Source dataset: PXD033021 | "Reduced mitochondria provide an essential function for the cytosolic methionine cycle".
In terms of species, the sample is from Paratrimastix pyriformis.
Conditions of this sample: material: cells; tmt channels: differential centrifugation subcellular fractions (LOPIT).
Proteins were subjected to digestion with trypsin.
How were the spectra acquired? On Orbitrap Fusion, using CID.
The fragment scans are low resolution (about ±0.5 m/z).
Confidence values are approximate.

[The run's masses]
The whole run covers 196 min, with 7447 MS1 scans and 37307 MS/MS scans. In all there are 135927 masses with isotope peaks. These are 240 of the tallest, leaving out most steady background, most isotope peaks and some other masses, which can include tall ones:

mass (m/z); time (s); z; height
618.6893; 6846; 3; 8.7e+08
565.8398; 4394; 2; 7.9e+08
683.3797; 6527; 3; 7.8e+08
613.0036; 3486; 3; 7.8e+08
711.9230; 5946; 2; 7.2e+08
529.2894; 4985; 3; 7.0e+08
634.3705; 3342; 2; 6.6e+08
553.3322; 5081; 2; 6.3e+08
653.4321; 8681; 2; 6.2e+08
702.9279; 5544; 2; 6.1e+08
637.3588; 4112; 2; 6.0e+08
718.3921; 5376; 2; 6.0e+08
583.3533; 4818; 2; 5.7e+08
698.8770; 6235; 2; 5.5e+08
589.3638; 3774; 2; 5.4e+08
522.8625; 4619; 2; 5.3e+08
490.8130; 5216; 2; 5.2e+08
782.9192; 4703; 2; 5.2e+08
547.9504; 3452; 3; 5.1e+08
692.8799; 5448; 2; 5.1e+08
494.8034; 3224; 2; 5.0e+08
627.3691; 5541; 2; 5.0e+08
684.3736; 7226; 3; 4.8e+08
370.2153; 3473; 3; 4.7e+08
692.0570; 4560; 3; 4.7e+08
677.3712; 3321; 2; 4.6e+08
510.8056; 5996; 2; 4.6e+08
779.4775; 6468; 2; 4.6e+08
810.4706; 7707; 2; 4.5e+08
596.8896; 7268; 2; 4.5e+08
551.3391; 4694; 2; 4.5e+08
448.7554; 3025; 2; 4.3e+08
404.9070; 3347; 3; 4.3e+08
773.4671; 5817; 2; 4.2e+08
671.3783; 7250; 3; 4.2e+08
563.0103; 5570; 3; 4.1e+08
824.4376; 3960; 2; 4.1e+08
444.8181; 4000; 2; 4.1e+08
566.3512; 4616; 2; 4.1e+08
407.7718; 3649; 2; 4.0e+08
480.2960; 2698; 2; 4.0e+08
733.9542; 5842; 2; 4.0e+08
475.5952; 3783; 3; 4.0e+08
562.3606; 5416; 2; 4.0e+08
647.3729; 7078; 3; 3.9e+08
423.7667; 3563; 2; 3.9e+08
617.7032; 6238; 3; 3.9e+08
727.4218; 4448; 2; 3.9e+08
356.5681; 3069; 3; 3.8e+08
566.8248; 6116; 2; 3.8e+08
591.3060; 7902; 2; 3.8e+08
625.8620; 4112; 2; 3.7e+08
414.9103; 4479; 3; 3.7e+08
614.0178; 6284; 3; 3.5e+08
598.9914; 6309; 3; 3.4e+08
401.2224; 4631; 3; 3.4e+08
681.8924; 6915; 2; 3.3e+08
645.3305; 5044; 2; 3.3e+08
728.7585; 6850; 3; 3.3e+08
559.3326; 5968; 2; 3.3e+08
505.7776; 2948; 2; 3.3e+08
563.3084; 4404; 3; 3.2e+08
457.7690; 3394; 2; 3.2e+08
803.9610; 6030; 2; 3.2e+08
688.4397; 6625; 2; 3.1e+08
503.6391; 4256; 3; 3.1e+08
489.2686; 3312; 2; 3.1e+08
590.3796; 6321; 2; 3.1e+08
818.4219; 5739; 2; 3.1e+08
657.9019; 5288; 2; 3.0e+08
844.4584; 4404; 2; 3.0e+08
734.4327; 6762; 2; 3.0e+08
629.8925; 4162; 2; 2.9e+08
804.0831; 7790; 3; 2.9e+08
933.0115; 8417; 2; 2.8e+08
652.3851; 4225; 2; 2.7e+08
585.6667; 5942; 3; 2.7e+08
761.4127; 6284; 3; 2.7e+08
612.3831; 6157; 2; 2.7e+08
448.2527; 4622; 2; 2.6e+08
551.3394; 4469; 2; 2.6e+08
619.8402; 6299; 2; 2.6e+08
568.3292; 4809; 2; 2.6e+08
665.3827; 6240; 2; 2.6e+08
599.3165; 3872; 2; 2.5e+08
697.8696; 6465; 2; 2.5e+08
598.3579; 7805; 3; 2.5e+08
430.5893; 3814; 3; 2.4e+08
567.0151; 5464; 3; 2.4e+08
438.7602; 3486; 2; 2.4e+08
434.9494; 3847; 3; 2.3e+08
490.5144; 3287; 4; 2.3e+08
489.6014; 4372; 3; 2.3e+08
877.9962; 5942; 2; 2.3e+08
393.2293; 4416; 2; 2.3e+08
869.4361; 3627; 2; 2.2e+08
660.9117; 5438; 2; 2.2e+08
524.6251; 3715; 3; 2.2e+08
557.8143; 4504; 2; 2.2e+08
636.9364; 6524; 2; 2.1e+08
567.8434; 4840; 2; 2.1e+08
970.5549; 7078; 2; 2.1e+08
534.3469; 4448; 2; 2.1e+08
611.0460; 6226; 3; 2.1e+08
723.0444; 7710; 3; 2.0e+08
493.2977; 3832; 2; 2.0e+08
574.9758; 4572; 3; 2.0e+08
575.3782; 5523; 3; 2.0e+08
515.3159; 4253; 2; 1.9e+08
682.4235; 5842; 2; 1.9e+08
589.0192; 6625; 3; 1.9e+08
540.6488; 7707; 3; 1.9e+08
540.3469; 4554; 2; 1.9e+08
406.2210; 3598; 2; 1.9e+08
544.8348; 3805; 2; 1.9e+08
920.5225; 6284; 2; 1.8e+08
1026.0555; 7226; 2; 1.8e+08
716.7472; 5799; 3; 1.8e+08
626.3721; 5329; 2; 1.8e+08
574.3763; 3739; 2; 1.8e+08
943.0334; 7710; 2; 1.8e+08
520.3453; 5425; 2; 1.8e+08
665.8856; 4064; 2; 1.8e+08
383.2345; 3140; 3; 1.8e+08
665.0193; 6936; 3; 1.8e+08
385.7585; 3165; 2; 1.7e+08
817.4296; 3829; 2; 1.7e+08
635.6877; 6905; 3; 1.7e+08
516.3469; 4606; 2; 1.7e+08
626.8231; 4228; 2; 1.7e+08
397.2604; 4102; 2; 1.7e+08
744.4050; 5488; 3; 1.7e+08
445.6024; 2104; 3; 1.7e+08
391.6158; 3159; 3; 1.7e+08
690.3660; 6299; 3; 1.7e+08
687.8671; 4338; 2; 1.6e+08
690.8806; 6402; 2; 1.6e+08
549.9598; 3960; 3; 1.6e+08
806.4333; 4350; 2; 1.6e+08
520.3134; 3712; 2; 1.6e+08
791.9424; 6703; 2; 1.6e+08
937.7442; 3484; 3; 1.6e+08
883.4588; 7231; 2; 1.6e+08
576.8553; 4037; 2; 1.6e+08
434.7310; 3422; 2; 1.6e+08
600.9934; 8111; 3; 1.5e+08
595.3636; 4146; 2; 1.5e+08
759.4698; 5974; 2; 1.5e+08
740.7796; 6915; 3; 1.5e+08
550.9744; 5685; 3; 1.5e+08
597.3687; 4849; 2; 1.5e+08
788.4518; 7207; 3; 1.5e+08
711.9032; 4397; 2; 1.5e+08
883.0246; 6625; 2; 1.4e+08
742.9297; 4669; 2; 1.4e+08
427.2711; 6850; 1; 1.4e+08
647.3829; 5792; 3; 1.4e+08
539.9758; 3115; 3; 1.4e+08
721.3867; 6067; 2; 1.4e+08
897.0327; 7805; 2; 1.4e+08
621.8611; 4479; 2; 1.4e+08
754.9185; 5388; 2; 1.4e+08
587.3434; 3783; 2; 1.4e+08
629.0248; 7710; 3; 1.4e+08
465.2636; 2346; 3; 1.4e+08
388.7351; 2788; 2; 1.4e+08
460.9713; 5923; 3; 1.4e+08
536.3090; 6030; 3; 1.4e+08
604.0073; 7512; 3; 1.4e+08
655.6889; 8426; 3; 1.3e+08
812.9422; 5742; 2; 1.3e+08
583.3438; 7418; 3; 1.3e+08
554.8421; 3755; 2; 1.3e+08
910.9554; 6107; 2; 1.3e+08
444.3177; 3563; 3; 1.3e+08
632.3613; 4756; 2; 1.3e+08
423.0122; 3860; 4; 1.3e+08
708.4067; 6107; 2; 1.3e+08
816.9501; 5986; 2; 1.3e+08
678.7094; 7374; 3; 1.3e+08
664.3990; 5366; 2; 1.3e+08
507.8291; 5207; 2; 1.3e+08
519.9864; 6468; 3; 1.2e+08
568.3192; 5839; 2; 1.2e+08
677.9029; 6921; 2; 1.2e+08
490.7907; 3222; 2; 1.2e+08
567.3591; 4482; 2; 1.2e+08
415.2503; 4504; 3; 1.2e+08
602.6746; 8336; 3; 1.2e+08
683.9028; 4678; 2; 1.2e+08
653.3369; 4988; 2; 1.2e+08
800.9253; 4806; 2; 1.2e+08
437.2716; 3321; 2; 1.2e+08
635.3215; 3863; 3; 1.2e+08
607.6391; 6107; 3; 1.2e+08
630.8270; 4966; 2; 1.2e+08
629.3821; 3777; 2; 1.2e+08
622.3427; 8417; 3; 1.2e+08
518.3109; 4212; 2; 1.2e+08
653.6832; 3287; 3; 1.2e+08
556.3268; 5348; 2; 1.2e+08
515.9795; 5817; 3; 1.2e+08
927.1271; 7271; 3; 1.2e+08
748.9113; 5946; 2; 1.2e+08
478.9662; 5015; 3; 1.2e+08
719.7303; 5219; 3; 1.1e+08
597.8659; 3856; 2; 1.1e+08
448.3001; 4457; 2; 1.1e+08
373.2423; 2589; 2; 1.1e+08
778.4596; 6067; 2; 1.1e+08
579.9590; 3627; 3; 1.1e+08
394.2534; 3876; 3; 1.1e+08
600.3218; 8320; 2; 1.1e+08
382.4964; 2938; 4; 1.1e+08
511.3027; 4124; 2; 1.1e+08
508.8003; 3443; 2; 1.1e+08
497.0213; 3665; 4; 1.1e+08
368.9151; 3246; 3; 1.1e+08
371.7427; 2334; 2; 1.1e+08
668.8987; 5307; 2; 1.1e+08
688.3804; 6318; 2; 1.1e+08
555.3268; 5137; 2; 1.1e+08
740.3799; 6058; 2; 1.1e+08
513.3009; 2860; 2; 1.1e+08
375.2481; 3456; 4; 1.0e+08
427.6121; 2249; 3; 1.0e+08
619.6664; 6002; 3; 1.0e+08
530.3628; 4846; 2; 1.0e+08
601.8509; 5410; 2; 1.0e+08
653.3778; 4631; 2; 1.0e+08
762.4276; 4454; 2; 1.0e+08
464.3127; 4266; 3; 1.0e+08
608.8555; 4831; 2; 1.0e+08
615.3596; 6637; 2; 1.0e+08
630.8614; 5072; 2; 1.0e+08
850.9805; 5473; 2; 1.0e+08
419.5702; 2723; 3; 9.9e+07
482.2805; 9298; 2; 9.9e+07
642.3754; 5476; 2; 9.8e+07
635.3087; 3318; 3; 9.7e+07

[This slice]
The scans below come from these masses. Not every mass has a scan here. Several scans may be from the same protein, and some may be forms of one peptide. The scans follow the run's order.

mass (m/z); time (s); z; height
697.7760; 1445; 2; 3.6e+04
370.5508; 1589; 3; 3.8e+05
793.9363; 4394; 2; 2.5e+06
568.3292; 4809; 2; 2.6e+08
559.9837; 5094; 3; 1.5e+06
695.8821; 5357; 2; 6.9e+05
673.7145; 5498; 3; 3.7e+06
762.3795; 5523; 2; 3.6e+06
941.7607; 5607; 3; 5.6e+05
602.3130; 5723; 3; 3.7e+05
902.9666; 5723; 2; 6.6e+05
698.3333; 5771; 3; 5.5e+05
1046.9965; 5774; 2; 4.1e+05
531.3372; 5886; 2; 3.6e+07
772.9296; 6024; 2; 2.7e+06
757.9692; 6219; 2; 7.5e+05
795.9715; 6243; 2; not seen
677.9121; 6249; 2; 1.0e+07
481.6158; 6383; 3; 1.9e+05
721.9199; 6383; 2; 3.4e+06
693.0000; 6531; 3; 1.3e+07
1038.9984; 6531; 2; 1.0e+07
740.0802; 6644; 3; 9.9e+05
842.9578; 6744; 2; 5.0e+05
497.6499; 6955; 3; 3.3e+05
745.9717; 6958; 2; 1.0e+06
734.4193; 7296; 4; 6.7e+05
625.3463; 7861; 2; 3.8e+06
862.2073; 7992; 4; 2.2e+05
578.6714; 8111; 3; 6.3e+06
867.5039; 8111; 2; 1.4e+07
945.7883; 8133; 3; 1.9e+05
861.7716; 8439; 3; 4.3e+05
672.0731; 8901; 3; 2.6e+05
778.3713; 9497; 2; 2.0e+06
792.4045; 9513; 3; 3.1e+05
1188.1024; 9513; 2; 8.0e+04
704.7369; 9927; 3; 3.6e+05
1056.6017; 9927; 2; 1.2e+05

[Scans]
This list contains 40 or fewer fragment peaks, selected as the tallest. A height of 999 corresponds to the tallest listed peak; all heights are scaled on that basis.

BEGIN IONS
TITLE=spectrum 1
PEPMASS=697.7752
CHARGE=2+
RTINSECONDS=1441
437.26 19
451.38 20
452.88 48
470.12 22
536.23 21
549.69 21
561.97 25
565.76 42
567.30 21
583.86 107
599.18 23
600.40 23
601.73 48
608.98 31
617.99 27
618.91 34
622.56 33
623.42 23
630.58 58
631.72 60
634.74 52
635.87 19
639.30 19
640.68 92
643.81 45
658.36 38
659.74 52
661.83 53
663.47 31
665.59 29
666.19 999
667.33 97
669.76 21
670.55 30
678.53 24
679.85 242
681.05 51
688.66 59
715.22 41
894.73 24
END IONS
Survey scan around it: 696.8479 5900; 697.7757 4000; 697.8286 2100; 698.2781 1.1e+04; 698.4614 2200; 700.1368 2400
Explained peaks: -
Peptide: no reliable match

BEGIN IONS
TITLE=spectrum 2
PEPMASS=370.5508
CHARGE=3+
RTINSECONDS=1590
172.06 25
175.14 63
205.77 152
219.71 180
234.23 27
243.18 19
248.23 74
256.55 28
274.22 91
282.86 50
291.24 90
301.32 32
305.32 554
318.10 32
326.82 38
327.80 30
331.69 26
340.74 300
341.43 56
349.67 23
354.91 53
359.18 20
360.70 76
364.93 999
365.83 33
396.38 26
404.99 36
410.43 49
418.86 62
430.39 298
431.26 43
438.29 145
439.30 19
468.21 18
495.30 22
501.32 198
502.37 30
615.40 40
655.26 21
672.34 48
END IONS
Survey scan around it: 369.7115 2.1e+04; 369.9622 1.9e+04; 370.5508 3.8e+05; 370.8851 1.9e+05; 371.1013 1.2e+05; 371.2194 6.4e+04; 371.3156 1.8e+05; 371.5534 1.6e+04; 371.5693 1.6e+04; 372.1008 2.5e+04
Explained peaks: 175.14 y1, 219.71 b2(2+), 274.22 y2, 301.32 b1, 305.32 b4(2+), 340.74 b5(2+), 364.93 precursor-H2O(3+), 418.86 b7(2+), 430.39 y4, 431.26 y4 isotope, 438.29 b2, 439.30 b2 isotope, 495.30 b3, 501.32 y5, 502.37 y5 isotope, 615.40 y6, 672.34 y7
Peptide: (+229.16)-AHGNAGVVR, 99%
Source protein: 60S ribosomal protein L35a-1 (PAPYR_3119, A0ABQ8UT20)

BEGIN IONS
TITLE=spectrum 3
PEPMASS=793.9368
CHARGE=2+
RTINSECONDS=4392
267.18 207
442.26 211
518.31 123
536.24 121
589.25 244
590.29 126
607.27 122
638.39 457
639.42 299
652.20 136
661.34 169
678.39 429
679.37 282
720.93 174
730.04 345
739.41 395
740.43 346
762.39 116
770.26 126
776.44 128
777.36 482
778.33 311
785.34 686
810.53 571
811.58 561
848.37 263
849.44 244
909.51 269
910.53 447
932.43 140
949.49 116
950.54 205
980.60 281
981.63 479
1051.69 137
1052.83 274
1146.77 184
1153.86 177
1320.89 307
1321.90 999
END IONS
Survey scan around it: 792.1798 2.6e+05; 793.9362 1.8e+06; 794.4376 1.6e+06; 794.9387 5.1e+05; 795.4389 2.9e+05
Explained peaks: 267.18 b2, 442.26 y4, 518.31 b5-H2O, 536.24 b5, 589.25 b6-H2O, 590.29 b6-H2O isotope, 607.27 b6, 638.39 y6, 661.34 y14(2+) or b7-NH3, 678.39 b7, 739.41 y7, 777.36 b8, 778.33 b8 isotope, 785.34 precursor-H2O(2+), 810.53 y8, 848.37 b9, 909.51 y9, 949.49 b10, 980.60 y10, 1051.69 y11, 1320.89 y14
Peptide: (+42.01)-SHPATAAVATPVPAVR, 99%
Source protein: K+ channel tetramerization subfamily protein (PAPYR_6096, A0ABQ8ULB0)

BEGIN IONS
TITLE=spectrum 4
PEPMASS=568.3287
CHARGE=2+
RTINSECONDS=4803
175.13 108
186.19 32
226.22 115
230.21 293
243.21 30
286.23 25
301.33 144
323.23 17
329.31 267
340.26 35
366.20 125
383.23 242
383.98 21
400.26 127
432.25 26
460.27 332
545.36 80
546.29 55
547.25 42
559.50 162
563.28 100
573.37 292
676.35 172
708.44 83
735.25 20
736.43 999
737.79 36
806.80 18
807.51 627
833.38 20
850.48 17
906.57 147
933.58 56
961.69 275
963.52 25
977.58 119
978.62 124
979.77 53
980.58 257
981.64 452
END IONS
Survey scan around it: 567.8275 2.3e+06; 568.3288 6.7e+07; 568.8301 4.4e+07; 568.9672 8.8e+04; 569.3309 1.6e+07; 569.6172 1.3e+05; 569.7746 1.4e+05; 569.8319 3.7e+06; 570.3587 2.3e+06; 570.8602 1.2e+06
Explained peaks: 175.13 y1, 286.23 y2-NH3, 301.33 a1, 329.31 b1, 383.23 y3-NH3, 400.26 y3, 432.25 a2, 460.27 b2, 545.36 a3, 559.50 precursor-H2O(2+), 563.28 y4, 573.37 b3, 676.35 y5, 708.44 a4, 736.43 b4, 807.51 y6, 833.38 b5, 933.58 a6, 961.69 b6
Peptide: (+229.16)-VMLYPQR, 99%
Source protein: 60S ribosomal protein L35a-1 (PAPYR_3119, A0ABQ8UT20)

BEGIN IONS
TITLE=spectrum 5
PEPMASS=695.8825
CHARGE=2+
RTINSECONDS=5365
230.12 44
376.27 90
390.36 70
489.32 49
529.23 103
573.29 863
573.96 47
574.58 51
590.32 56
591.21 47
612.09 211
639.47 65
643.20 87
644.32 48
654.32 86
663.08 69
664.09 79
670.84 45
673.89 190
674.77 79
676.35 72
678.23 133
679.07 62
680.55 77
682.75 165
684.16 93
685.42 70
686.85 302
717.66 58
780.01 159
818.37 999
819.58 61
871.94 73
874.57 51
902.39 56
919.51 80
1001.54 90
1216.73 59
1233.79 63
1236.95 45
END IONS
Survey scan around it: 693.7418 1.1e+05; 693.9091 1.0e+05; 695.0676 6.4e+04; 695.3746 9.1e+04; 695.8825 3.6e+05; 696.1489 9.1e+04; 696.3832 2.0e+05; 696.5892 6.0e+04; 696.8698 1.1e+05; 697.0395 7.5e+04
Explained peaks: 390.36 b1, 489.32 b2, 573.29 y5, 590.32 b3, 685.42 b4-H2O, 686.85 precursor-H2O(2+), 818.37 b5, 919.51 b6, 1001.54 y9, 1216.73 b9
Peptide: (+229.16)-C(+57.02)VTLDTPSLR, 90%
Source protein: Uncharacterized protein (PAPYR_8413, A0ABQ8UAP8)

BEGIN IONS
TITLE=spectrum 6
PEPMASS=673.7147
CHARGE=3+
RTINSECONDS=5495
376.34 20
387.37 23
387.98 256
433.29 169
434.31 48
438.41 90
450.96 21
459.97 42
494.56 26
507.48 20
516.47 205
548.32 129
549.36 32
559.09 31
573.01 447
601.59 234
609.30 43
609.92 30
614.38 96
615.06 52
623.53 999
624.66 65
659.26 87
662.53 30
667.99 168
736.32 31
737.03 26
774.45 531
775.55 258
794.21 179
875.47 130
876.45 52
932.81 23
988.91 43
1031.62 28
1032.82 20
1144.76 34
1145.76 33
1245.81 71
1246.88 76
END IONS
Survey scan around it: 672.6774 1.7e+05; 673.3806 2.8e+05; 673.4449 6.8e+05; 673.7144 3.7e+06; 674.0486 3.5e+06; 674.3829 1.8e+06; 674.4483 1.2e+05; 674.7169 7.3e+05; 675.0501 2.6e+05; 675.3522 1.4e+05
Explained peaks: 376.34 y1, 387.98 y5(2+), 433.29 y2, 434.31 y2 isotope, 438.41 y6(2+), 459.97 b6(2+), 516.47 b7(2+) or a3, 548.32 y3, 549.36 y3 isotope, 573.01 b8(2+), 601.59 y9(2+), 614.38 b4-NH3 or b9-H2O(2+), 623.53 b9(2+), 667.99 precursor-H2O(3+), 774.45 y5, 775.55 y5 isotope, 794.21 b12(2+), 875.47 y6, 876.45 y6 isotope, 1031.62 b7, 1032.82 b7 isotope, 1144.76 b8, 1245.81 b9
Peptide: (+229.16)-RGTSWTLLTPEDGK(+229.16), 99%
Source protein: RNA helicase (PAPYR_3459, A0ABQ8UQV3)

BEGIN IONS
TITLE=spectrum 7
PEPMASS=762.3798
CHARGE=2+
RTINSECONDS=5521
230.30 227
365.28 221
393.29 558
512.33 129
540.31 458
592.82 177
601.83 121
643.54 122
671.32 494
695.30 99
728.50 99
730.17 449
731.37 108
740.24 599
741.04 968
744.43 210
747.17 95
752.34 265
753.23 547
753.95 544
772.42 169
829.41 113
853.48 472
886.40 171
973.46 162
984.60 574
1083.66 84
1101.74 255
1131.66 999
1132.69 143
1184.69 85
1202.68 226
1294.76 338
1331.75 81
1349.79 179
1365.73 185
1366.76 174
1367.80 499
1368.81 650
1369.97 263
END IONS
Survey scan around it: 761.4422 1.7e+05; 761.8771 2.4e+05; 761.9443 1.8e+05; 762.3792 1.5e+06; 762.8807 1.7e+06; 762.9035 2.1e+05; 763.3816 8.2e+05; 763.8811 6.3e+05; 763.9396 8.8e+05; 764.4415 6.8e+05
Explained peaks: 365.28 a1, 393.29 b1, 512.33 a2, 540.31 b2, 643.54 a3, 671.32 b3, 695.30 y6, 744.43 a4, 752.34 y7, 753.23 precursor-H2O(2+), 772.42 b4, 829.41 b5, 853.48 y8, 886.40 b6, 973.46 b7, 984.60 y9, 1083.66 b8-H2O, 1101.74 b8, 1131.66 y10, 1132.69 y10 isotope, 1184.69 b9-H2O, 1202.68 b9, 1331.75 b10-H2O, 1349.79 b10
Peptide: (+229.16)-YFMTGGSQTFR, 99%
Source protein: K+ channel tetramerization subfamily protein (PAPYR_6096, A0ABQ8ULB0)

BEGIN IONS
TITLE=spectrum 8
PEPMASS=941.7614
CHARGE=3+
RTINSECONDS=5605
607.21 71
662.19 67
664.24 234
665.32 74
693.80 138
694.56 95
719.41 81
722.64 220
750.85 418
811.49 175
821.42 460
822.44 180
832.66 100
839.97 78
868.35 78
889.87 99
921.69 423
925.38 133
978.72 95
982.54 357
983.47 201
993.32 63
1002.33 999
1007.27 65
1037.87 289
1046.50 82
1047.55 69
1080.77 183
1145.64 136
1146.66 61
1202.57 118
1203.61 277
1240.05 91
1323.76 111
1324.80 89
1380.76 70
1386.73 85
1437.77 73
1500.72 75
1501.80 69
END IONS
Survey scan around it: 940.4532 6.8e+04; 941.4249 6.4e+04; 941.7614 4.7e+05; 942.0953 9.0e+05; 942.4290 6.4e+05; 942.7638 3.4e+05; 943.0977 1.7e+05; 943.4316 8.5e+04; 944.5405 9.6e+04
Explained peaks: 607.21 y7, 664.24 y8, 665.32 y8 isotope, 693.80 y16(2+), 719.41 b14(2+), 722.64 y17(2+), 750.85 y18(2+), 811.49 y9, 821.42 b7, 822.44 b7 isotope, 832.66 y19(2+), 839.97 b17(2+), 868.35 y10, 889.87 y21(2+), 921.69 b18(2+), 925.38 y11, 978.72 b20(2+), 982.54 y12, 983.47 y12 isotope, 1002.33 y23(2+), 1007.27 b21(2+), 1037.87 y24(2+), 1046.50 b9, 1047.55 b9 isotope, 1080.77 b22(2+), 1145.64 y13, 1146.66 y13 isotope, 1202.57 y14, 1240.05 b26(2+), 1323.76 b12, 1324.80 b12 isotope, 1380.76 b13, 1386.73 y16, 1437.77 b14, 1500.72 y18, 1501.80 y18 isotope
Peptide: FDRPYAAPQGGYGGPSGYGGGFGGGFGGGR, 99%
Source protein: RNA helicase (PAPYR_3459, A0ABQ8UQV3)

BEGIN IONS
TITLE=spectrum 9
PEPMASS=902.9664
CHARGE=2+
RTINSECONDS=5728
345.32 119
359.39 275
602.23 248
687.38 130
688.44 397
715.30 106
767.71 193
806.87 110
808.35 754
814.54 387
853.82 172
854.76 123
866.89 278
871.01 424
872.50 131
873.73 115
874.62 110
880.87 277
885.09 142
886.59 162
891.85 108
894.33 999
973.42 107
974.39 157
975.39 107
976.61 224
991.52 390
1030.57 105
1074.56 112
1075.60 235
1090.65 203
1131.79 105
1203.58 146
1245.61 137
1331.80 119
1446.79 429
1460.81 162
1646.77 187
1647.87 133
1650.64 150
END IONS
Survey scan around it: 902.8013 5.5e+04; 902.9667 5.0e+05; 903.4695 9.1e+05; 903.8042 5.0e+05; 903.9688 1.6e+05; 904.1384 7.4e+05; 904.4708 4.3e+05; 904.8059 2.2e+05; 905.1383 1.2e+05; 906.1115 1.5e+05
Explained peaks: 345.32 b1, 359.39 y3, 602.23 y5, 715.30 y6, 814.54 y7, 894.33 precursor-H2O(2+), 973.42 b7-H2O, 974.39 b7-NH3, 975.39 b7-NH3 isotope, 991.52 b7, 1030.57 y9, 1090.65 b8, 1131.79 y10, 1203.58 b9, 1245.61 y11, 1331.80 b10, 1446.79 b11, 1460.81 y13
Peptide: (+229.16)-DNTNTSEVLQDIAR, 99%
Source protein: GTPase Rab7 (PAPYR_8165, A0ABQ8UBC3)

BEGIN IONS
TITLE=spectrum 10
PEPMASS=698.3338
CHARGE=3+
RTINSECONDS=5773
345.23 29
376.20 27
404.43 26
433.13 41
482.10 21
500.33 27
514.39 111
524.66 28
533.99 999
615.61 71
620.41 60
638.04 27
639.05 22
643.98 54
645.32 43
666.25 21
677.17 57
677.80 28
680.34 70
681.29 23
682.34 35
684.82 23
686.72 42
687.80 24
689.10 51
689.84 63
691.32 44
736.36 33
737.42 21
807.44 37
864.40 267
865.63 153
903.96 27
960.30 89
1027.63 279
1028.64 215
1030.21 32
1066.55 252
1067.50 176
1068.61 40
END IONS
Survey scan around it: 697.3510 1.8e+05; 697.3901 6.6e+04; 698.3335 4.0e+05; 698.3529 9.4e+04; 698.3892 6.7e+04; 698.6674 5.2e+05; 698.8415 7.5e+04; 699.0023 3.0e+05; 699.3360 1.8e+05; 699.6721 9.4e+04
Explained peaks: 345.23 y3, 514.39 b7(2+), 533.99 y9(2+), 643.98 y11(2+), 691.32 y6, 736.36 b4, 807.44 b5, 864.40 b6, 960.30 b15(2+), 1027.63 b7, 1028.64 b7 isotope, 1066.55 y9, 1067.50 y9 isotope
Peptide: (+229.16)-TFEEAGYPDYAM(+15.99)QGIR, 90%
Source protein: RNA helicase (PAPYR_3459, A0ABQ8UQV3)

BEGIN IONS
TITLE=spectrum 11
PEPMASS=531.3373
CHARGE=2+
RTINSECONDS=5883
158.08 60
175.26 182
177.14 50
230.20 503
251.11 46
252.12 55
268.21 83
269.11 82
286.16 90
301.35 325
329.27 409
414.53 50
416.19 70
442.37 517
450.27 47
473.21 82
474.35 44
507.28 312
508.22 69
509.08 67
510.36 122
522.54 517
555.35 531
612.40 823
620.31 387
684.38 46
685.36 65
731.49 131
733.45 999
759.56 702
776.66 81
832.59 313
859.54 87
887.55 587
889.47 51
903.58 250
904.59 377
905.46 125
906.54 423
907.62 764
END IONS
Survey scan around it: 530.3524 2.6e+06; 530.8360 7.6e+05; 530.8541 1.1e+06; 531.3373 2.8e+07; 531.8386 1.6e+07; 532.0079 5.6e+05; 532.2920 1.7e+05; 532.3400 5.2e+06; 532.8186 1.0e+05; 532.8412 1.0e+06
Explained peaks: 158.08 y1-NH3, 175.26 y1, 286.16 y2-NH3, 301.35 a1, 329.27 b1, 442.37 b2, 450.27 y3, 507.28 y4, 508.22 y4 isotope, 522.54 precursor-H2O(2+), 555.35 b3, 612.40 b4, 620.31 y5, 731.49 a5, 733.45 y6, 759.56 b5, 859.54 a6, 887.55 b6
Peptide: (+229.16)-VLLGFQR, 99%
Source protein: 60S ribosomal protein L35a-1 (PAPYR_3119, A0ABQ8UT20)

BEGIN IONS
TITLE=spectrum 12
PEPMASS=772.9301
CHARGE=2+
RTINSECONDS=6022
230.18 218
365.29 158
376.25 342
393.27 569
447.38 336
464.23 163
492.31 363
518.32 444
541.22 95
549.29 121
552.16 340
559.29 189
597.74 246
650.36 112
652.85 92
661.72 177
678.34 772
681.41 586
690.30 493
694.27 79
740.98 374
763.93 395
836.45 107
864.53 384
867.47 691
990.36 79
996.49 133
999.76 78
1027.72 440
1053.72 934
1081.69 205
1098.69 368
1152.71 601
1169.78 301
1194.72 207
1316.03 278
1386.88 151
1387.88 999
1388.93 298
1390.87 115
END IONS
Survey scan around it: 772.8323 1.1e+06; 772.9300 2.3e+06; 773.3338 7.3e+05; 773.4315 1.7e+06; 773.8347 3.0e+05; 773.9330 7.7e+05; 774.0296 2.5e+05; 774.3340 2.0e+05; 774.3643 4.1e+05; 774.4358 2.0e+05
Explained peaks: 365.29 a1, 376.25 y1, 393.27 b1, 447.38 y2, 464.23 a2, 492.31 b2, 518.32 y3, 549.29 b3, 650.36 a4, 678.34 b4, 681.41 y4, 763.93 precursor-H2O(2+), 836.45 a5, 864.53 b5, 867.47 y5, 996.49 y6, 999.76 a6, 1027.72 b6, 1053.72 y7, 1098.69 b7, 1152.71 y8, 1169.78 b8
Peptide: (+229.16)-YVGEWYAAK(+229.16), 99%
Source protein: Phosphatidylinositol-4-phosphate 5-kinase (PAPYR_9954, A0ABQ8U762)

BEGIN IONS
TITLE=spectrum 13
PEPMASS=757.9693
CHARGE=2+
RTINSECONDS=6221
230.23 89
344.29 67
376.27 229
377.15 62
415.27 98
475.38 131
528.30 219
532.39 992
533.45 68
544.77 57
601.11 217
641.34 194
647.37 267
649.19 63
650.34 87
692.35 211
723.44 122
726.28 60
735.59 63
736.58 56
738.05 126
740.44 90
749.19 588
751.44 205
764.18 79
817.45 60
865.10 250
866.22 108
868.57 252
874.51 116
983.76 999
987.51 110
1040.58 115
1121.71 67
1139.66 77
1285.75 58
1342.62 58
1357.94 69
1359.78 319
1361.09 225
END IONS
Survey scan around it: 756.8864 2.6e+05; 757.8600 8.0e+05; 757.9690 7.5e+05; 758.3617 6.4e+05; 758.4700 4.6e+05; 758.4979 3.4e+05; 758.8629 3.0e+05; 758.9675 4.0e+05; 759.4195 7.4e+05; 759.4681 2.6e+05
Explained peaks: 344.29 b1, 376.27 y1, 377.15 y1 isotope, 415.27 b2, 475.38 y2, 528.30 b3, 532.39 y3, 533.45 y3 isotope, 641.34 b4, 647.37 y4, 749.19 precursor-H2O(2+), 868.57 b6, 874.51 y6, 983.76 b7, 987.51 y7, 1040.58 b8, 1121.71 b9-H2O, 1139.66 b9
Peptide: (+229.16)-NALLNIDGVK(+229.16), 99%
Source protein: 60S ribosomal protein L35a-1 (PAPYR_3119, A0ABQ8UT20)

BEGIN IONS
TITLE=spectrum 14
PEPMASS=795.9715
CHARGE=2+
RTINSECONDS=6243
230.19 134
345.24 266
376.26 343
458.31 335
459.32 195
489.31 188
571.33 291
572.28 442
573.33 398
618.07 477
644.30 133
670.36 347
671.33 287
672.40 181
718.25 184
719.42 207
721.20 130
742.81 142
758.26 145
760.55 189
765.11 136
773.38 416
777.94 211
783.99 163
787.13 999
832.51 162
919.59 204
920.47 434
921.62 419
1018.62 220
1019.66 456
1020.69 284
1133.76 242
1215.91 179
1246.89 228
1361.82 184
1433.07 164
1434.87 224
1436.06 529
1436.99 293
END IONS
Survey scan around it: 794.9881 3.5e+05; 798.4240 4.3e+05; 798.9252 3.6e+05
Explained peaks: 376.26 y1, 489.31 y2, 644.30 b4, 719.42 y4, 773.38 b5, 787.13 precursor-H2O(2+), 1018.62 y7
Peptide: (+229.16)-TLEAEVTELK(+229.16), 99%
Source protein: Peptidase S1 (PAPYR_9664, A0ABQ8U7R4)

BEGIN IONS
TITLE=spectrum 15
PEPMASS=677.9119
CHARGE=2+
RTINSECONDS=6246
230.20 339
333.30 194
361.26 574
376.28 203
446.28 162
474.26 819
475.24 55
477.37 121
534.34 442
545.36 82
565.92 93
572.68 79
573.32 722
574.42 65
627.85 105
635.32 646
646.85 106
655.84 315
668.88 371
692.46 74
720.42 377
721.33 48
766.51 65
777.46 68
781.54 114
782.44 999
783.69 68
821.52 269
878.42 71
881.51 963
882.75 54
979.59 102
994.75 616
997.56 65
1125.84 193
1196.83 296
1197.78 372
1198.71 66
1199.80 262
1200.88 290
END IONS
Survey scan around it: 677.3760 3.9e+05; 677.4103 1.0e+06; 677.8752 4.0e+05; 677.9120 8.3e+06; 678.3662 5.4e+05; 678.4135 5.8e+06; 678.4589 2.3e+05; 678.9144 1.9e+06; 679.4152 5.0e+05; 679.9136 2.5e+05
Explained peaks: 333.30 a1, 361.26 b1, 376.28 y1, 446.28 a2, 474.26 b2, 475.24 b2 isotope, 477.37 y2, 534.34 y3, 545.36 a3, 573.32 b3, 574.42 b3 isotope, 635.32 y4, 668.88 precursor-H2O(2+), 692.46 a4, 720.42 b4, 721.33 b4 isotope, 782.44 y5, 821.52 b5, 878.42 b6, 881.51 y6, 979.59 b7, 994.75 y7
Peptide: (+229.16)-MIVFTGTK(+229.16), 99%
Source protein: RNA helicase (PAPYR_3459, A0ABQ8UQV3)

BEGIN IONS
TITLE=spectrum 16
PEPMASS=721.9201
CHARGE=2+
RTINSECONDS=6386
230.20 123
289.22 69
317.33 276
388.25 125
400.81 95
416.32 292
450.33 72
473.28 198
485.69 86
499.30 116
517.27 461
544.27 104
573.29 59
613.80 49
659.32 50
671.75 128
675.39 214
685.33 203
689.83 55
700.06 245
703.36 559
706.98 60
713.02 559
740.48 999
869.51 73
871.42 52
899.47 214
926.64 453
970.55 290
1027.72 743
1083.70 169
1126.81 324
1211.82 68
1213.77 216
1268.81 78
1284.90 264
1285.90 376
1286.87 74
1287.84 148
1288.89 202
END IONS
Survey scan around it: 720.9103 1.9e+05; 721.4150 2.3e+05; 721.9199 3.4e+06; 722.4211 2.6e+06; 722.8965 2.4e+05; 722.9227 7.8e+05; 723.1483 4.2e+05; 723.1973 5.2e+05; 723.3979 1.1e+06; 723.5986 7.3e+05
Explained peaks: 289.22 a1, 317.33 b1, 388.25 a2, 416.32 b2, 473.28 y4, 499.30 b3-H2O, 517.27 b3, 544.27 y5, 675.39 a4, 685.33 b4-H2O, 703.36 b4, 713.02 precursor-H2O(2+), 740.48 y7, 871.42 a6, 899.47 b6, 926.64 y8, 970.55 b7, 1027.72 y9, 1083.70 b8, 1126.81 y10, 1211.82 b9, 1268.81 b10
Peptide: (+229.16)-SVTWPVALQGR, 99%
Source protein: RNA helicase (PAPYR_3459, A0ABQ8UQV3)

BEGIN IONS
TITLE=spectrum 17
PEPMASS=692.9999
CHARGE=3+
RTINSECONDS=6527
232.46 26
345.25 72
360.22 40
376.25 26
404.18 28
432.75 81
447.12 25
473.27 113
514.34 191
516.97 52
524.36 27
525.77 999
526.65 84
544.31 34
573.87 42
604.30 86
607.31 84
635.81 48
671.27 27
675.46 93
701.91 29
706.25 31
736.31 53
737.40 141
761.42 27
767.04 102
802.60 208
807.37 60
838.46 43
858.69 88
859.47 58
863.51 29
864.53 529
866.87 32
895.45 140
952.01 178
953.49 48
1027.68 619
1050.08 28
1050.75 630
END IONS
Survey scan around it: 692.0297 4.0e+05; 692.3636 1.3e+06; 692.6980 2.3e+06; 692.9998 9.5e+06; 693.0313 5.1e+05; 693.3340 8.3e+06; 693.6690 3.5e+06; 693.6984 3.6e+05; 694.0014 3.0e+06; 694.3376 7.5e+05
Against scan 10, the neutral mass is about 16.00 Da lighter. The peaks in common include that scan's b4, b5, b6, b7, b7(2+) and y3. Moved by the same mass, divided by the ion's charge: that scan's b15(2+) to 952.01, y6 to 675.46, y9 to 1050.75, y9(2+) to 525.77, y11(2+) to 635.81.
Explained peaks: 345.25 y3, 432.75 b6(2+), 473.27 y4, 514.34 b7(2+), 516.97 y9-H2O(2+), 525.77 y9(2+), 604.30 y5, 607.31 b3 or y10(2+), 635.81 y11(2+), 671.27 y12(2+), 675.46 y6, 701.91 b10(2+), 736.31 b4, 737.40 b11(2+), 807.37 b5, 838.46 y7, 864.53 b6, 866.87 b13(2+), 895.45 b14(2+), 952.01 b15(2+), 953.49 y8, 1027.68 b7, 1050.75 y9
Peptide: (+229.16)-TFEEAGYPDYAMQGIR, 99%
Source protein: RNA helicase (PAPYR_3459, A0ABQ8UQV3)

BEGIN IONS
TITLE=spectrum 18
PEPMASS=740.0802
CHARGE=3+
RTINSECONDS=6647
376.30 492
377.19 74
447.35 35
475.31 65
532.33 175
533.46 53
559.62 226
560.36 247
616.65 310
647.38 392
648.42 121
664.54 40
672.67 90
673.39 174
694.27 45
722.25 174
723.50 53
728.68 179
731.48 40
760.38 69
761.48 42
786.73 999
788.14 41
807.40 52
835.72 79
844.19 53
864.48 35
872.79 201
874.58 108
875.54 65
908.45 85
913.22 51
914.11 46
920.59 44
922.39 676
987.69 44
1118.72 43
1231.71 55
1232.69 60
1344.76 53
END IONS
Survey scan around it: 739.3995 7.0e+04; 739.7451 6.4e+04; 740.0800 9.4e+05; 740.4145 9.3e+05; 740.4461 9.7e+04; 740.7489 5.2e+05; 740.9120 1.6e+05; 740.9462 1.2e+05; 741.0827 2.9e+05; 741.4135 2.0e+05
Compared with scan 13, the neutral mass is about 703.29 Da heavier. Recurring here: that scan's y1, y2, y3, y4, y6 and y7. Moved by the same mass: scan 13's b3 to 1231.71 (b9 here), b4 to 1344.76 (b10 here).
Explained peaks: 376.30 y1, 377.19 y1 isotope, 475.31 y2, 532.33 y3, 533.46 y3 isotope, 559.62 b8(2+), 616.65 b9(2+), 647.38 y4, 648.42 y4 isotope, 672.67 b10(2+), 722.25 b4, 760.38 y5, 761.48 y5 isotope, 786.73 b12(2+), 844.19 b13(2+), 872.79 b14(2+), 874.58 y6, 875.54 y6 isotope, 913.22 b15-H2O(2+), 922.39 b15(2+), 987.69 y7, 1231.71 b9, 1344.76 b10
Peptide: (+229.16)-SNQYPNNALLNIDGVK(+229.16), 99%
Source protein: 60S ribosomal protein L35a-1 (PAPYR_3119, A0ABQ8UT20)

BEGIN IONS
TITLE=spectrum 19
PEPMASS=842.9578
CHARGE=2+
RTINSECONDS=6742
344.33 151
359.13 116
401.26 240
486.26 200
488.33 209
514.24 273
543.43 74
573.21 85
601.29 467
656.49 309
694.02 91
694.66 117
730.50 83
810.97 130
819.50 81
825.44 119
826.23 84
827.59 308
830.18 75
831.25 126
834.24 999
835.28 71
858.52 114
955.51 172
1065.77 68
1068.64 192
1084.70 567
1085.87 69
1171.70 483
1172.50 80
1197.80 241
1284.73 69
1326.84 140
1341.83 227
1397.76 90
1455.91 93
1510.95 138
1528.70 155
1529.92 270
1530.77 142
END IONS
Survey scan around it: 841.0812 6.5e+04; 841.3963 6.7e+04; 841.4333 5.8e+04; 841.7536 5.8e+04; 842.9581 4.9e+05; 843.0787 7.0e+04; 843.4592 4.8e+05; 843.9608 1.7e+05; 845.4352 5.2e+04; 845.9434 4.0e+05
Explained peaks: 344.33 b1, 359.13 y3, 401.26 b2, 486.26 a3, 488.33 y4, 514.24 b3, 601.29 b4, 730.50 y6, 827.59 b6, 834.24 precursor-H2O(2+), 858.52 y7, 955.51 b7, 1068.64 b8, 1084.70 y9, 1085.87 y9 isotope, 1171.70 y10, 1197.80 b9, 1284.73 y11, 1326.84 b10, 1341.83 y12, 1397.76 b11, 1510.95 b12
Peptide: (+229.16)-NGLSPEQIEEALR, 99%
Source protein: Calcium homeostasis endoplasmic reticulum protein (PAPYR_3486, A0ABQ8USE0)

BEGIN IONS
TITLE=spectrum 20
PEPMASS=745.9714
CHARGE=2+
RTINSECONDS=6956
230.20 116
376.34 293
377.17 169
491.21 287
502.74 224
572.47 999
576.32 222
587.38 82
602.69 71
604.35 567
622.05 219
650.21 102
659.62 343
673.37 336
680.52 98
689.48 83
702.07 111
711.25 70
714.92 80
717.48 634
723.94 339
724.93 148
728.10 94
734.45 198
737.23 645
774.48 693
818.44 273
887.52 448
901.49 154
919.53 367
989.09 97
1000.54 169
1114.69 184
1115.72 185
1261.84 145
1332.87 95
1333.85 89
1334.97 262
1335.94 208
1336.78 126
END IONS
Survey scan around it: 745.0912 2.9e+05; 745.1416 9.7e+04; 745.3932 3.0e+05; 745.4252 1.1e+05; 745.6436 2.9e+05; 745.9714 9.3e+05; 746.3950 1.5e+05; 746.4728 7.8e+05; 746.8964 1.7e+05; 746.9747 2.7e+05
Explained peaks: 376.34 y1, 491.21 b2, 572.47 y3, 576.32 a3, 587.38 b3-NH3, 604.35 b3, 673.37 y4, 689.48 a4, 717.48 b4, 737.23 precursor-H2O(2+), 774.48 y5, 818.44 b5, 887.52 y6, 901.49 b6-H2O, 919.53 b6, 1000.54 y7, 1114.69 y8, 1115.72 b8
Peptide: (+229.16)-FNLITTPVK(+229.16), 99%
Source protein: Thioredoxin domain-containing protein (PAPYR_6332, A0ABQ8UH04)

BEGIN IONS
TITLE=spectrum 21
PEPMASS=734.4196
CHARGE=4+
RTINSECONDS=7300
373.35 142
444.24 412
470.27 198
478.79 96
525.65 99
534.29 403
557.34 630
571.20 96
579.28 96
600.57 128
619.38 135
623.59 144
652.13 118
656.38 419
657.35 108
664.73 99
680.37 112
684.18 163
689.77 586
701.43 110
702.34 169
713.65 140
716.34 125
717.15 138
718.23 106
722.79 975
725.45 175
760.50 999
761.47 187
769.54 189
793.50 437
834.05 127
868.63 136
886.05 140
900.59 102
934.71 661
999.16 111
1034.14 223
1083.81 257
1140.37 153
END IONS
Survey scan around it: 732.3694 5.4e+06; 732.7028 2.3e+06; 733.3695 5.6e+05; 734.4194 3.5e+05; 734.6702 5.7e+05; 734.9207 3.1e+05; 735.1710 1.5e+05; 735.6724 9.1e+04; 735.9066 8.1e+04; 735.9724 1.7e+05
Explained peaks: 373.35 y3, 444.24 y4, 470.27 b6(2+), 534.29 b7(2+), 557.34 y5, 579.28 b3, 623.59 y18(3+), 652.13 b16(3+), 656.38 y6, 657.35 y6 isotope, 689.77 b17(3+), 722.79 b18(3+), 760.50 b19(3+), 769.54 y7, 793.50 b20(3+), 834.05 b13-H2O(2+), 868.63 y8, 886.05 y17(2+), 900.59 b14(2+), 934.71 y18(2+), 1034.14 b17(2+), 1083.81 b18(2+), 1140.37 b19(2+)
Peptide: (+229.16)-IVHMNDQPPIRPGDGPIVLVLAPTR, 99%
Source protein: RNA helicase (PAPYR_3459, A0ABQ8UQV3)

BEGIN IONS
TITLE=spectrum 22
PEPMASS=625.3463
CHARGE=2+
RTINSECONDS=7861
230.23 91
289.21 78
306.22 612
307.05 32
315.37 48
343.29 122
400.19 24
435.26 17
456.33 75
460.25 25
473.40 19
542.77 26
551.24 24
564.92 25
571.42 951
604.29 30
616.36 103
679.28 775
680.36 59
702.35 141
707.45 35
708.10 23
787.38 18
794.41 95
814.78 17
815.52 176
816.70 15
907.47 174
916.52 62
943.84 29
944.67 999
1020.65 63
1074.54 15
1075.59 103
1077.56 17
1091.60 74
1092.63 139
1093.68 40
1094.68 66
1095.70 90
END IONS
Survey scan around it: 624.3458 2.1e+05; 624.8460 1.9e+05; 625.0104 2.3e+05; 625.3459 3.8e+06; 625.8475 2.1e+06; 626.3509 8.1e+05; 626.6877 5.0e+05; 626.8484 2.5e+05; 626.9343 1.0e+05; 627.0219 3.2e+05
Explained peaks: 289.21 y2-NH3, 306.22 y2, 315.37 a1, 343.29 b1, 435.26 y3, 456.33 b2, 571.42 b3, 616.36 precursor-H2O(2+), 679.28 y5, 680.36 y5 isotope, 702.35 b4, 794.41 y6, 815.52 b5, 816.70 b5 isotope, 907.47 y7, 916.52 a6, 944.67 b6, 1075.59 b7
Peptide: (+229.16)-LIDMLEMR, 99%
Source protein: RNA helicase (PAPYR_3459, A0ABQ8UQV3)

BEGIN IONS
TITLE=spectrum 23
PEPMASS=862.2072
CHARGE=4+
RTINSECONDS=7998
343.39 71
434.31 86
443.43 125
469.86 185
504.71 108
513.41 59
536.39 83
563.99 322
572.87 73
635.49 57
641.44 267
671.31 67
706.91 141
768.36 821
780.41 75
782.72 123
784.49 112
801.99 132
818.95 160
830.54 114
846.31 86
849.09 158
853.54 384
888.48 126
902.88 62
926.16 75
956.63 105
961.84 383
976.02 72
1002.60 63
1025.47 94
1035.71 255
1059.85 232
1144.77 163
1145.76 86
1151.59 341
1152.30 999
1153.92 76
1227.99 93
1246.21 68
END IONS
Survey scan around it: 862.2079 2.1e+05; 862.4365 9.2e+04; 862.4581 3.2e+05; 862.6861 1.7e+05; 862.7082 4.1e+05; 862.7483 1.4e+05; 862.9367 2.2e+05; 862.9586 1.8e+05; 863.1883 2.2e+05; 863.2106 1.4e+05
Explained peaks: 443.43 b6(2+), 536.39 y2, 572.87 b9(2+), 641.44 y16(3+), 706.91 y18(3+), 768.36 y20(3+), 784.49 b5, 801.99 y21(3+), 888.48 b16(2+) or y24(3+), 926.16 y25(3+), 956.63 b7, 961.84 y16(2+), 1025.47 y7-NH3 or b8-H2O, 1059.85 y18(2+), 1144.77 b9, 1145.76 b9 isotope, 1151.59 y20(2+)
Peptide: (+229.16)-VLEVNTASTPSPVPGPGDDLLDAVAQHC(+57.02)K(+229.16), 90%
Source protein: Uncharacterized protein (PAPYR_8413, A0ABQ8UAP8)

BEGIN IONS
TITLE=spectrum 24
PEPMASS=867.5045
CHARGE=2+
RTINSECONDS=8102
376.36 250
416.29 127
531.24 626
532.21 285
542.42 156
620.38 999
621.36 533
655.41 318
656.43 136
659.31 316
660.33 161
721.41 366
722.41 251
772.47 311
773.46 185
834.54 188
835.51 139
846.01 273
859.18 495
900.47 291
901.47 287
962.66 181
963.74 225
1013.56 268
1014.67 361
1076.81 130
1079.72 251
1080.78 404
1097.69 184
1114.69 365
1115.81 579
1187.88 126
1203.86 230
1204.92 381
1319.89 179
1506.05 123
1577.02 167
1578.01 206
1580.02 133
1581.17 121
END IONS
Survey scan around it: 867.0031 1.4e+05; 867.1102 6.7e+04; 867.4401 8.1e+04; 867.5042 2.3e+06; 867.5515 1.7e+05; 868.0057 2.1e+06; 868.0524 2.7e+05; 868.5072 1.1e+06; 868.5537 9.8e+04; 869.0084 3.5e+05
Explained peaks: 376.36 y1, 416.29 b1, 531.24 b2, 532.21 b2 isotope, 620.38 y3, 621.36 y3 isotope, 659.31 b3, 660.33 b3 isotope, 721.41 y4, 772.47 b4, 773.46 b4 isotope, 834.54 y5, 900.47 b5, 962.66 y6, 1013.56 b6, 1114.69 b7, 1203.86 y8
Peptide: (+229.16)-WDQIQLTPFK(+229.16), 99%
Source protein: RNA helicase (PAPYR_3459, A0ABQ8UQV3)

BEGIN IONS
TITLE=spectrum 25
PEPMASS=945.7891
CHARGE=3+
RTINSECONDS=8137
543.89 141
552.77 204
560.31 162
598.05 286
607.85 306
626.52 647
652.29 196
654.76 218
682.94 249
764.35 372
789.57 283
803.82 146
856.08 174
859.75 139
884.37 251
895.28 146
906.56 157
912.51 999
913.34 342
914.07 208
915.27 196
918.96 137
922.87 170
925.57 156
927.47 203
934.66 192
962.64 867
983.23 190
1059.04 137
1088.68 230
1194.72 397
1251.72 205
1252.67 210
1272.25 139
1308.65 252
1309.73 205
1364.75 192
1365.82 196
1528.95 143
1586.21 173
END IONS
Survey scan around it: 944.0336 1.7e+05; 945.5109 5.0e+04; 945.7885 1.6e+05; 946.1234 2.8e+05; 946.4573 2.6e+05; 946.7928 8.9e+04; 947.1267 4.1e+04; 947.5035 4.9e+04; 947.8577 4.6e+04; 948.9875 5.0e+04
Explained peaks: 598.05 y9(2+), 626.52 y10(2+) or b9(2+), 652.29 y4, 654.76 y11(2+), 682.94 b10(2+), 764.35 b11(2+), 912.51 y6, 913.34 y6 isotope, 962.64 b16(2+), 1194.72 y9, 1251.72 y10 or b9, 1308.65 y11, 1309.73 y11 isotope, 1364.75 b10, 1365.82 b10 isotope
Peptide: (+229.16)-NAGNQQFDFLYGGPNAPYYQWR, 90%
Source protein: Calcium homeostasis endoplasmic reticulum protein (PAPYR_3486, A0ABQ8USE0)

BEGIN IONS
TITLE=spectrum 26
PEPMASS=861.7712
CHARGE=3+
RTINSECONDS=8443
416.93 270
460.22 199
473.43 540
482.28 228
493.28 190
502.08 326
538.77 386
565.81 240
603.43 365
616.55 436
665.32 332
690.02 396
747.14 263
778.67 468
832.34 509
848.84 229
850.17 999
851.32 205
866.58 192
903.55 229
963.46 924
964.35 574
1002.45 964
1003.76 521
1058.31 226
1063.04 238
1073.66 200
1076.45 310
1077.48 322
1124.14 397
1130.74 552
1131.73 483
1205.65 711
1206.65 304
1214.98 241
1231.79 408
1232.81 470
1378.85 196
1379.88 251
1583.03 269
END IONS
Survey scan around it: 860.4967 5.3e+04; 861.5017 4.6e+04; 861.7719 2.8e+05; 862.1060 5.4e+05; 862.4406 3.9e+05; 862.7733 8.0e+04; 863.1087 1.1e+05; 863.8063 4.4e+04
Explained peaks: 460.22 b2, 482.28 b6(2+), 502.08 y8(2+), 565.81 y10(2+), 616.55 y11(2+), 665.32 y5, 690.02 y12(2+), 747.14 b11-H2O(2+) or y19(3+), 778.67 y6, 832.34 b5-H2O, 850.17 b5, 851.32 b5 isotope, 903.55 b14(2+), 963.46 b6, 964.35 b6 isotope, 1002.45 y8, 1058.31 b17-H2O(2+), 1063.04 y18(2+), 1073.66 y9, 1076.45 b7, 1130.74 y10, 1131.73 y10 isotope, 1231.79 y11, 1378.85 y12
Peptide: (+229.16)-DDC(+57.02)ETLLEFTGAHSLTLLYR, 99%
Source protein: K+ channel tetramerization subfamily protein (PAPYR_6096, A0ABQ8ULB0)

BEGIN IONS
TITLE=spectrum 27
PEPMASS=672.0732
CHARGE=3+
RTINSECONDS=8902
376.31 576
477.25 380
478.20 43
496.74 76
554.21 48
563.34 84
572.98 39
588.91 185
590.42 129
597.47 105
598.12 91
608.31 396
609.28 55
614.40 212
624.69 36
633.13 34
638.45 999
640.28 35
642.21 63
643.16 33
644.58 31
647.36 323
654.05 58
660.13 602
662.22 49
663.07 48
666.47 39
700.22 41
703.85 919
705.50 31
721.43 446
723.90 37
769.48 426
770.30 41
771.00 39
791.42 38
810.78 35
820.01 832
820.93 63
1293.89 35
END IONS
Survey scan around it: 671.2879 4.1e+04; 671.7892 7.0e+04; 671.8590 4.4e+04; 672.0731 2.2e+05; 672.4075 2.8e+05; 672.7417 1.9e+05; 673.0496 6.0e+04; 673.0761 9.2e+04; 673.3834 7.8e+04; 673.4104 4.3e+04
Explained peaks: 376.31 y1, 477.25 y2, 478.20 y2 isotope, 496.74 b8(2+), 588.91 b10-H2O(2+), 590.42 y3-H2O, 598.12 b10(2+), 608.31 y3, 609.28 y3 isotope, 614.40 b4, 638.45 b11-H2O(2+), 647.36 b11(2+), 703.85 b12(2+), 721.43 y4, 769.48 b13(2+), 820.01 b14(2+), 1293.89 b11
Peptide: (+229.16)-GLTLPPLADSVIMTK(+229.16), 90%
Source protein: K+ channel tetramerization subfamily protein (PAPYR_6096, A0ABQ8ULB0)

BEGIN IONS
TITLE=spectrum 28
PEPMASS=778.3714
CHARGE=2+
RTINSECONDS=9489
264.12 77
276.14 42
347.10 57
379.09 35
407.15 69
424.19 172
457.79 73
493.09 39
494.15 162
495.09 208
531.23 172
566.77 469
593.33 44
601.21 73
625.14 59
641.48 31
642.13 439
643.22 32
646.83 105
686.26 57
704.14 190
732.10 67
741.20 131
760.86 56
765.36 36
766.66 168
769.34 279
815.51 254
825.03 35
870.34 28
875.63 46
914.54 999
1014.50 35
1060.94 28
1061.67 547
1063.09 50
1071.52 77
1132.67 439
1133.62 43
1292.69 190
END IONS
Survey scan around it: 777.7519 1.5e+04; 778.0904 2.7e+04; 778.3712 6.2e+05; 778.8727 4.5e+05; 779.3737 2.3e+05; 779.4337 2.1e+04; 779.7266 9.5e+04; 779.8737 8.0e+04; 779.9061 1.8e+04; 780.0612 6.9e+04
Explained peaks: 264.12 y2, 407.15 y3-NH3, 424.19 y3, 495.09 y4, 642.13 y5, 643.22 y5 isotope, 741.20 y6, 769.34 precursor-H2O(2+), 815.51 b5, 870.34 y7, 914.54 b6, 1061.67 b7, 1132.67 b8, 1133.62 b8 isotope, 1292.69 b9
Peptide: (+229.16)-VDELEVFAC(+57.02)NM, 99%
Source protein: K+ channel tetramerization subfamily protein (PAPYR_6096, A0ABQ8ULB0)

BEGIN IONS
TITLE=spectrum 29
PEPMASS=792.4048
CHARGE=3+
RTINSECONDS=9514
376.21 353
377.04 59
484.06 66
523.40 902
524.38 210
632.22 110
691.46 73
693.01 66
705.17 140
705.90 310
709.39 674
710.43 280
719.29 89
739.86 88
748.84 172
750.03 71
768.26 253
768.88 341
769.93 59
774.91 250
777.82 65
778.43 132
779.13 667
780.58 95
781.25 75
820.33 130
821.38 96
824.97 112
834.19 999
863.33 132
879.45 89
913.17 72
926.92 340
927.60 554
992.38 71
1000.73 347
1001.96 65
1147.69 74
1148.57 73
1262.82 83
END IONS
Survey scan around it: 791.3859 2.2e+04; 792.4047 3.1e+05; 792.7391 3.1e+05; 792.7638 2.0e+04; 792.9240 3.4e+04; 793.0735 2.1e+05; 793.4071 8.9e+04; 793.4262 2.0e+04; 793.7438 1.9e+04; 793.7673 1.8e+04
Explained peaks: 376.21 y1, 377.04 y1 isotope, 523.40 y2, 524.38 y2 isotope, 632.22 b9(2+), 691.46 y3-H2O, 705.17 b10(2+) or b4, 709.39 y3, 710.43 y3 isotope, 739.86 b11-H2O(2+), 748.84 b11(2+), 768.26 b12-H2O(2+), 778.43 y11(2+), 820.33 b5, 824.97 b13-H2O(2+), 834.19 b13(2+), 879.45 y5, 926.92 b14(2+), 1000.73 b15(2+)
Peptide: (+229.16)-WTSTDPTEDFSGLWFK(+229.16), 99%
Source protein: Acyltransferase 3 domain-containing protein (PAPYR_9297, A0ABQ8U8Q0)

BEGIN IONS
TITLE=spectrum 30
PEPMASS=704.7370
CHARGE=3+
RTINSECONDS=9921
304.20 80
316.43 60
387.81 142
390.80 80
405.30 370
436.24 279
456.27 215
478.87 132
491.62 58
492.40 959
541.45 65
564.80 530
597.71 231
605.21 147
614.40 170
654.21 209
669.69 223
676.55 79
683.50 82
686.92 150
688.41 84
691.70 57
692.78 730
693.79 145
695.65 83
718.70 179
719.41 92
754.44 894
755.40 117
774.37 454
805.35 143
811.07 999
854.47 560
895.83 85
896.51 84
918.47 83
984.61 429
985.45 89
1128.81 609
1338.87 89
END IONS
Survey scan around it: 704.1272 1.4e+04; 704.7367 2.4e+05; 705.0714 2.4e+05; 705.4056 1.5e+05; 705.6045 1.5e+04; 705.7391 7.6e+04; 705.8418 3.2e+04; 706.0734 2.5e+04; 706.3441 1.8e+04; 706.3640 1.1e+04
Explained peaks: 304.20 y2, 387.81 b5(2+), 405.30 y3, 436.24 b6(2+), 492.40 y4, 541.45 b8(2+), 564.80 y10(2+), 597.71 b9(2+), 605.21 y5, 614.40 b4, 654.21 b10(2+), 669.69 y12(2+), 676.55 y6, 719.41 b11(2+), 754.44 b12(2+), 774.37 b5, 805.35 y7, 811.07 b13(2+), 854.47 b14(2+), 918.47 y8, 984.61 b7, 985.45 b7 isotope, 1128.81 y10, 1338.87 y12
Peptide: (+229.16)-VATLC(+57.02)PLPLLEALSTER, 99%
Source protein: Uncharacterized protein (PAPYR_8413, A0ABQ8UAP8)

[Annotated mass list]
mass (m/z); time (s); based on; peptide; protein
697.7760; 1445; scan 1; unknown; -
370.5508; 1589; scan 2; (+229.16)-AHGNAGVVR; 60S ribosomal protein L35a-1 (A0ABQ8UT20)
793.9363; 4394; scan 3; (+42.01)-SHPATAAVATPVPAVR; K+ channel tetramerization subfamily protein (A0ABQ8ULB0)
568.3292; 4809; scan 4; (+229.16)-VMLYPQR; 60S ribosomal protein L35a-1 (A0ABQ8UT20)
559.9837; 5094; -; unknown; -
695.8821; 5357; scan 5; (+229.16)-C(+57.02)VTLDTPSLR; Uncharacterized protein (A0ABQ8UAP8)
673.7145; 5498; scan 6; (+229.16)-RGTSWTLLTPEDGK(+229.16); RNA helicase (A0ABQ8UQV3)
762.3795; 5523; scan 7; (+229.16)-YFMTGGSQTFR; K+ channel tetramerization subfamily protein (A0ABQ8ULB0)
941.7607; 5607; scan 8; FDRPYAAPQGGYGGPSGYGGGFGGGFGGGR; RNA helicase (A0ABQ8UQV3)
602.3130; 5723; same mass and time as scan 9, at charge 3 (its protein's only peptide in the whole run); (+229.16)-DNTNTSEVLQDIAR; GTPase Rab7 (A0ABQ8UBC3) (rests on one peptide)
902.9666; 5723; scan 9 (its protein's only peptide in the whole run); (+229.16)-DNTNTSEVLQDIAR; GTPase Rab7 (A0ABQ8UBC3) (rests on one peptide)
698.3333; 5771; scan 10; (+229.16)-TFEEAGYPDYAM(+15.99)QGIR; RNA helicase (A0ABQ8UQV3)
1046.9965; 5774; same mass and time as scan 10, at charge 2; (+229.16)-TFEEAGYPDYAM(+15.99)QGIR; RNA helicase (A0ABQ8UQV3)
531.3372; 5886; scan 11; (+229.16)-VLLGFQR; 60S ribosomal protein L35a-1 (A0ABQ8UT20)
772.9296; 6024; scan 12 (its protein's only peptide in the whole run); (+229.16)-YVGEWYAAK(+229.16); Phosphatidylinositol-4-phosphate 5-kinase (A0ABQ8U762) (rests on one peptide)
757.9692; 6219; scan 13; (+229.16)-NALLNIDGVK(+229.16); 60S ribosomal protein L35a-1 (A0ABQ8UT20)
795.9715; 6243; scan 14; (+229.16)-TLEAEVTELK(+229.16); Peptidase S1 (A0ABQ8U7R4)
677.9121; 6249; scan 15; (+229.16)-MIVFTGTK(+229.16); RNA helicase (A0ABQ8UQV3)
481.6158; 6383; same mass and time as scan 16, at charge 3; (+229.16)-SVTWPVALQGR; RNA helicase (A0ABQ8UQV3)
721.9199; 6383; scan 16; (+229.16)-SVTWPVALQGR; RNA helicase (A0ABQ8UQV3)
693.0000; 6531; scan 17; (+229.16)-TFEEAGYPDYAMQGIR; RNA helicase (A0ABQ8UQV3)
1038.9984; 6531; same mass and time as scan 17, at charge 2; (+229.16)-TFEEAGYPDYAMQGIR; RNA helicase (A0ABQ8UQV3)
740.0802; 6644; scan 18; (+229.16)-SNQYPNNALLNIDGVK(+229.16); 60S ribosomal protein L35a-1 (A0ABQ8UT20)
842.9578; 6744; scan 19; (+229.16)-NGLSPEQIEEALR; Calcium homeostasis endoplasmic reticulum protein (A0ABQ8USE0)
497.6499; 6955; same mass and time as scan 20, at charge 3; (+229.16)-FNLITTPVK(+229.16); Thioredoxin domain-containing protein (A0ABQ8UH04)
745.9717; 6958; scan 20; (+229.16)-FNLITTPVK(+229.16); Thioredoxin domain-containing protein (A0ABQ8UH04)
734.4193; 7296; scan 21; (+229.16)-IVHMNDQPPIRPGDGPIVLVLAPTR; RNA helicase (A0ABQ8UQV3)
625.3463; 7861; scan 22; (+229.16)-LIDMLEMR; RNA helicase (A0ABQ8UQV3)
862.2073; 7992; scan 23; (+229.16)-VLEVNTASTPSPVPGPGDDLLDAVAQHC(+57.02)K(+229.16); Uncharacterized protein (A0ABQ8UAP8)
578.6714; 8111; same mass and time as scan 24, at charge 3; (+229.16)-WDQIQLTPFK(+229.16); RNA helicase (A0ABQ8UQV3)
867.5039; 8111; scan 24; (+229.16)-WDQIQLTPFK(+229.16); RNA helicase (A0ABQ8UQV3)
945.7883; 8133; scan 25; (+229.16)-NAGNQQFDFLYGGPNAPYYQWR; Calcium homeostasis endoplasmic reticulum protein (A0ABQ8USE0)
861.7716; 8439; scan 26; (+229.16)-DDC(+57.02)ETLLEFTGAHSLTLLYR; K+ channel tetramerization subfamily protein (A0ABQ8ULB0)
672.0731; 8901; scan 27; (+229.16)-GLTLPPLADSVIMTK(+229.16); K+ channel tetramerization subfamily protein (A0ABQ8ULB0)
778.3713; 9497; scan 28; (+229.16)-VDELEVFAC(+57.02)NM; K+ channel tetramerization subfamily protein (A0ABQ8ULB0)
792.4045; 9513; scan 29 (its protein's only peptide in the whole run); (+229.16)-WTSTDPTEDFSGLWFK(+229.16); Acyltransferase 3 domain-containing protein (A0ABQ8U8Q0) (rests on one peptide)
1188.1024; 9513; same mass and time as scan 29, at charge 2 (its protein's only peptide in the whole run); (+229.16)-WTSTDPTEDFSGLWFK(+229.16); Acyltransferase 3 domain-containing protein (A0ABQ8U8Q0) (rests on one peptide)
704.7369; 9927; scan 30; (+229.16)-VATLC(+57.02)PLPLLEALSTER; Uncharacterized protein (A0ABQ8UAP8)
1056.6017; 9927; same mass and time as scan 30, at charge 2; (+229.16)-VATLC(+57.02)PLPLLEALSTER; Uncharacterized protein (A0ABQ8UAP8)

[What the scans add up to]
- Scans 2, 4, 11, 13 and 18: 5 peptides of 60S ribosomal protein L35a-1 (PAPYR_3119, A0ABQ8UT20). These scans cover residues 9-15, 18-33, 76-84 and 102-108 of its 109 residues.
- Scans 3, 7, 26, 27 and 28: 5 peptides of K+ channel tetramerization subfamily protein (PAPYR_6096, A0ABQ8ULB0). These scans cover residues 2-17, 117-151 and 285-306 of its 306 residues.
- Scans 5, 23 and 30: 3 peptides of Uncharacterized protein (PAPYR_8413, A0ABQ8UAP8). These scans cover residues 192-220, 469-485 and 588-597 of its 760 residues.
- Scans 6, 8, 10, 15, 16, 17, 21, 22 and 24: 8 peptides of RNA helicase (PAPYR_3459, A0ABQ8UQV3). These scans cover residues 70-99, 116-125, 166-181, 193-203, 224-248, 299-306, 414-421 and 508-521 of its 647 residues.
- Scans 19 and 25: 2 peptides of Calcium homeostasis endoplasmic reticulum protein (PAPYR_3486, A0ABQ8USE0). These scans cover residues 219-240 and 246-258 of its 824 residues.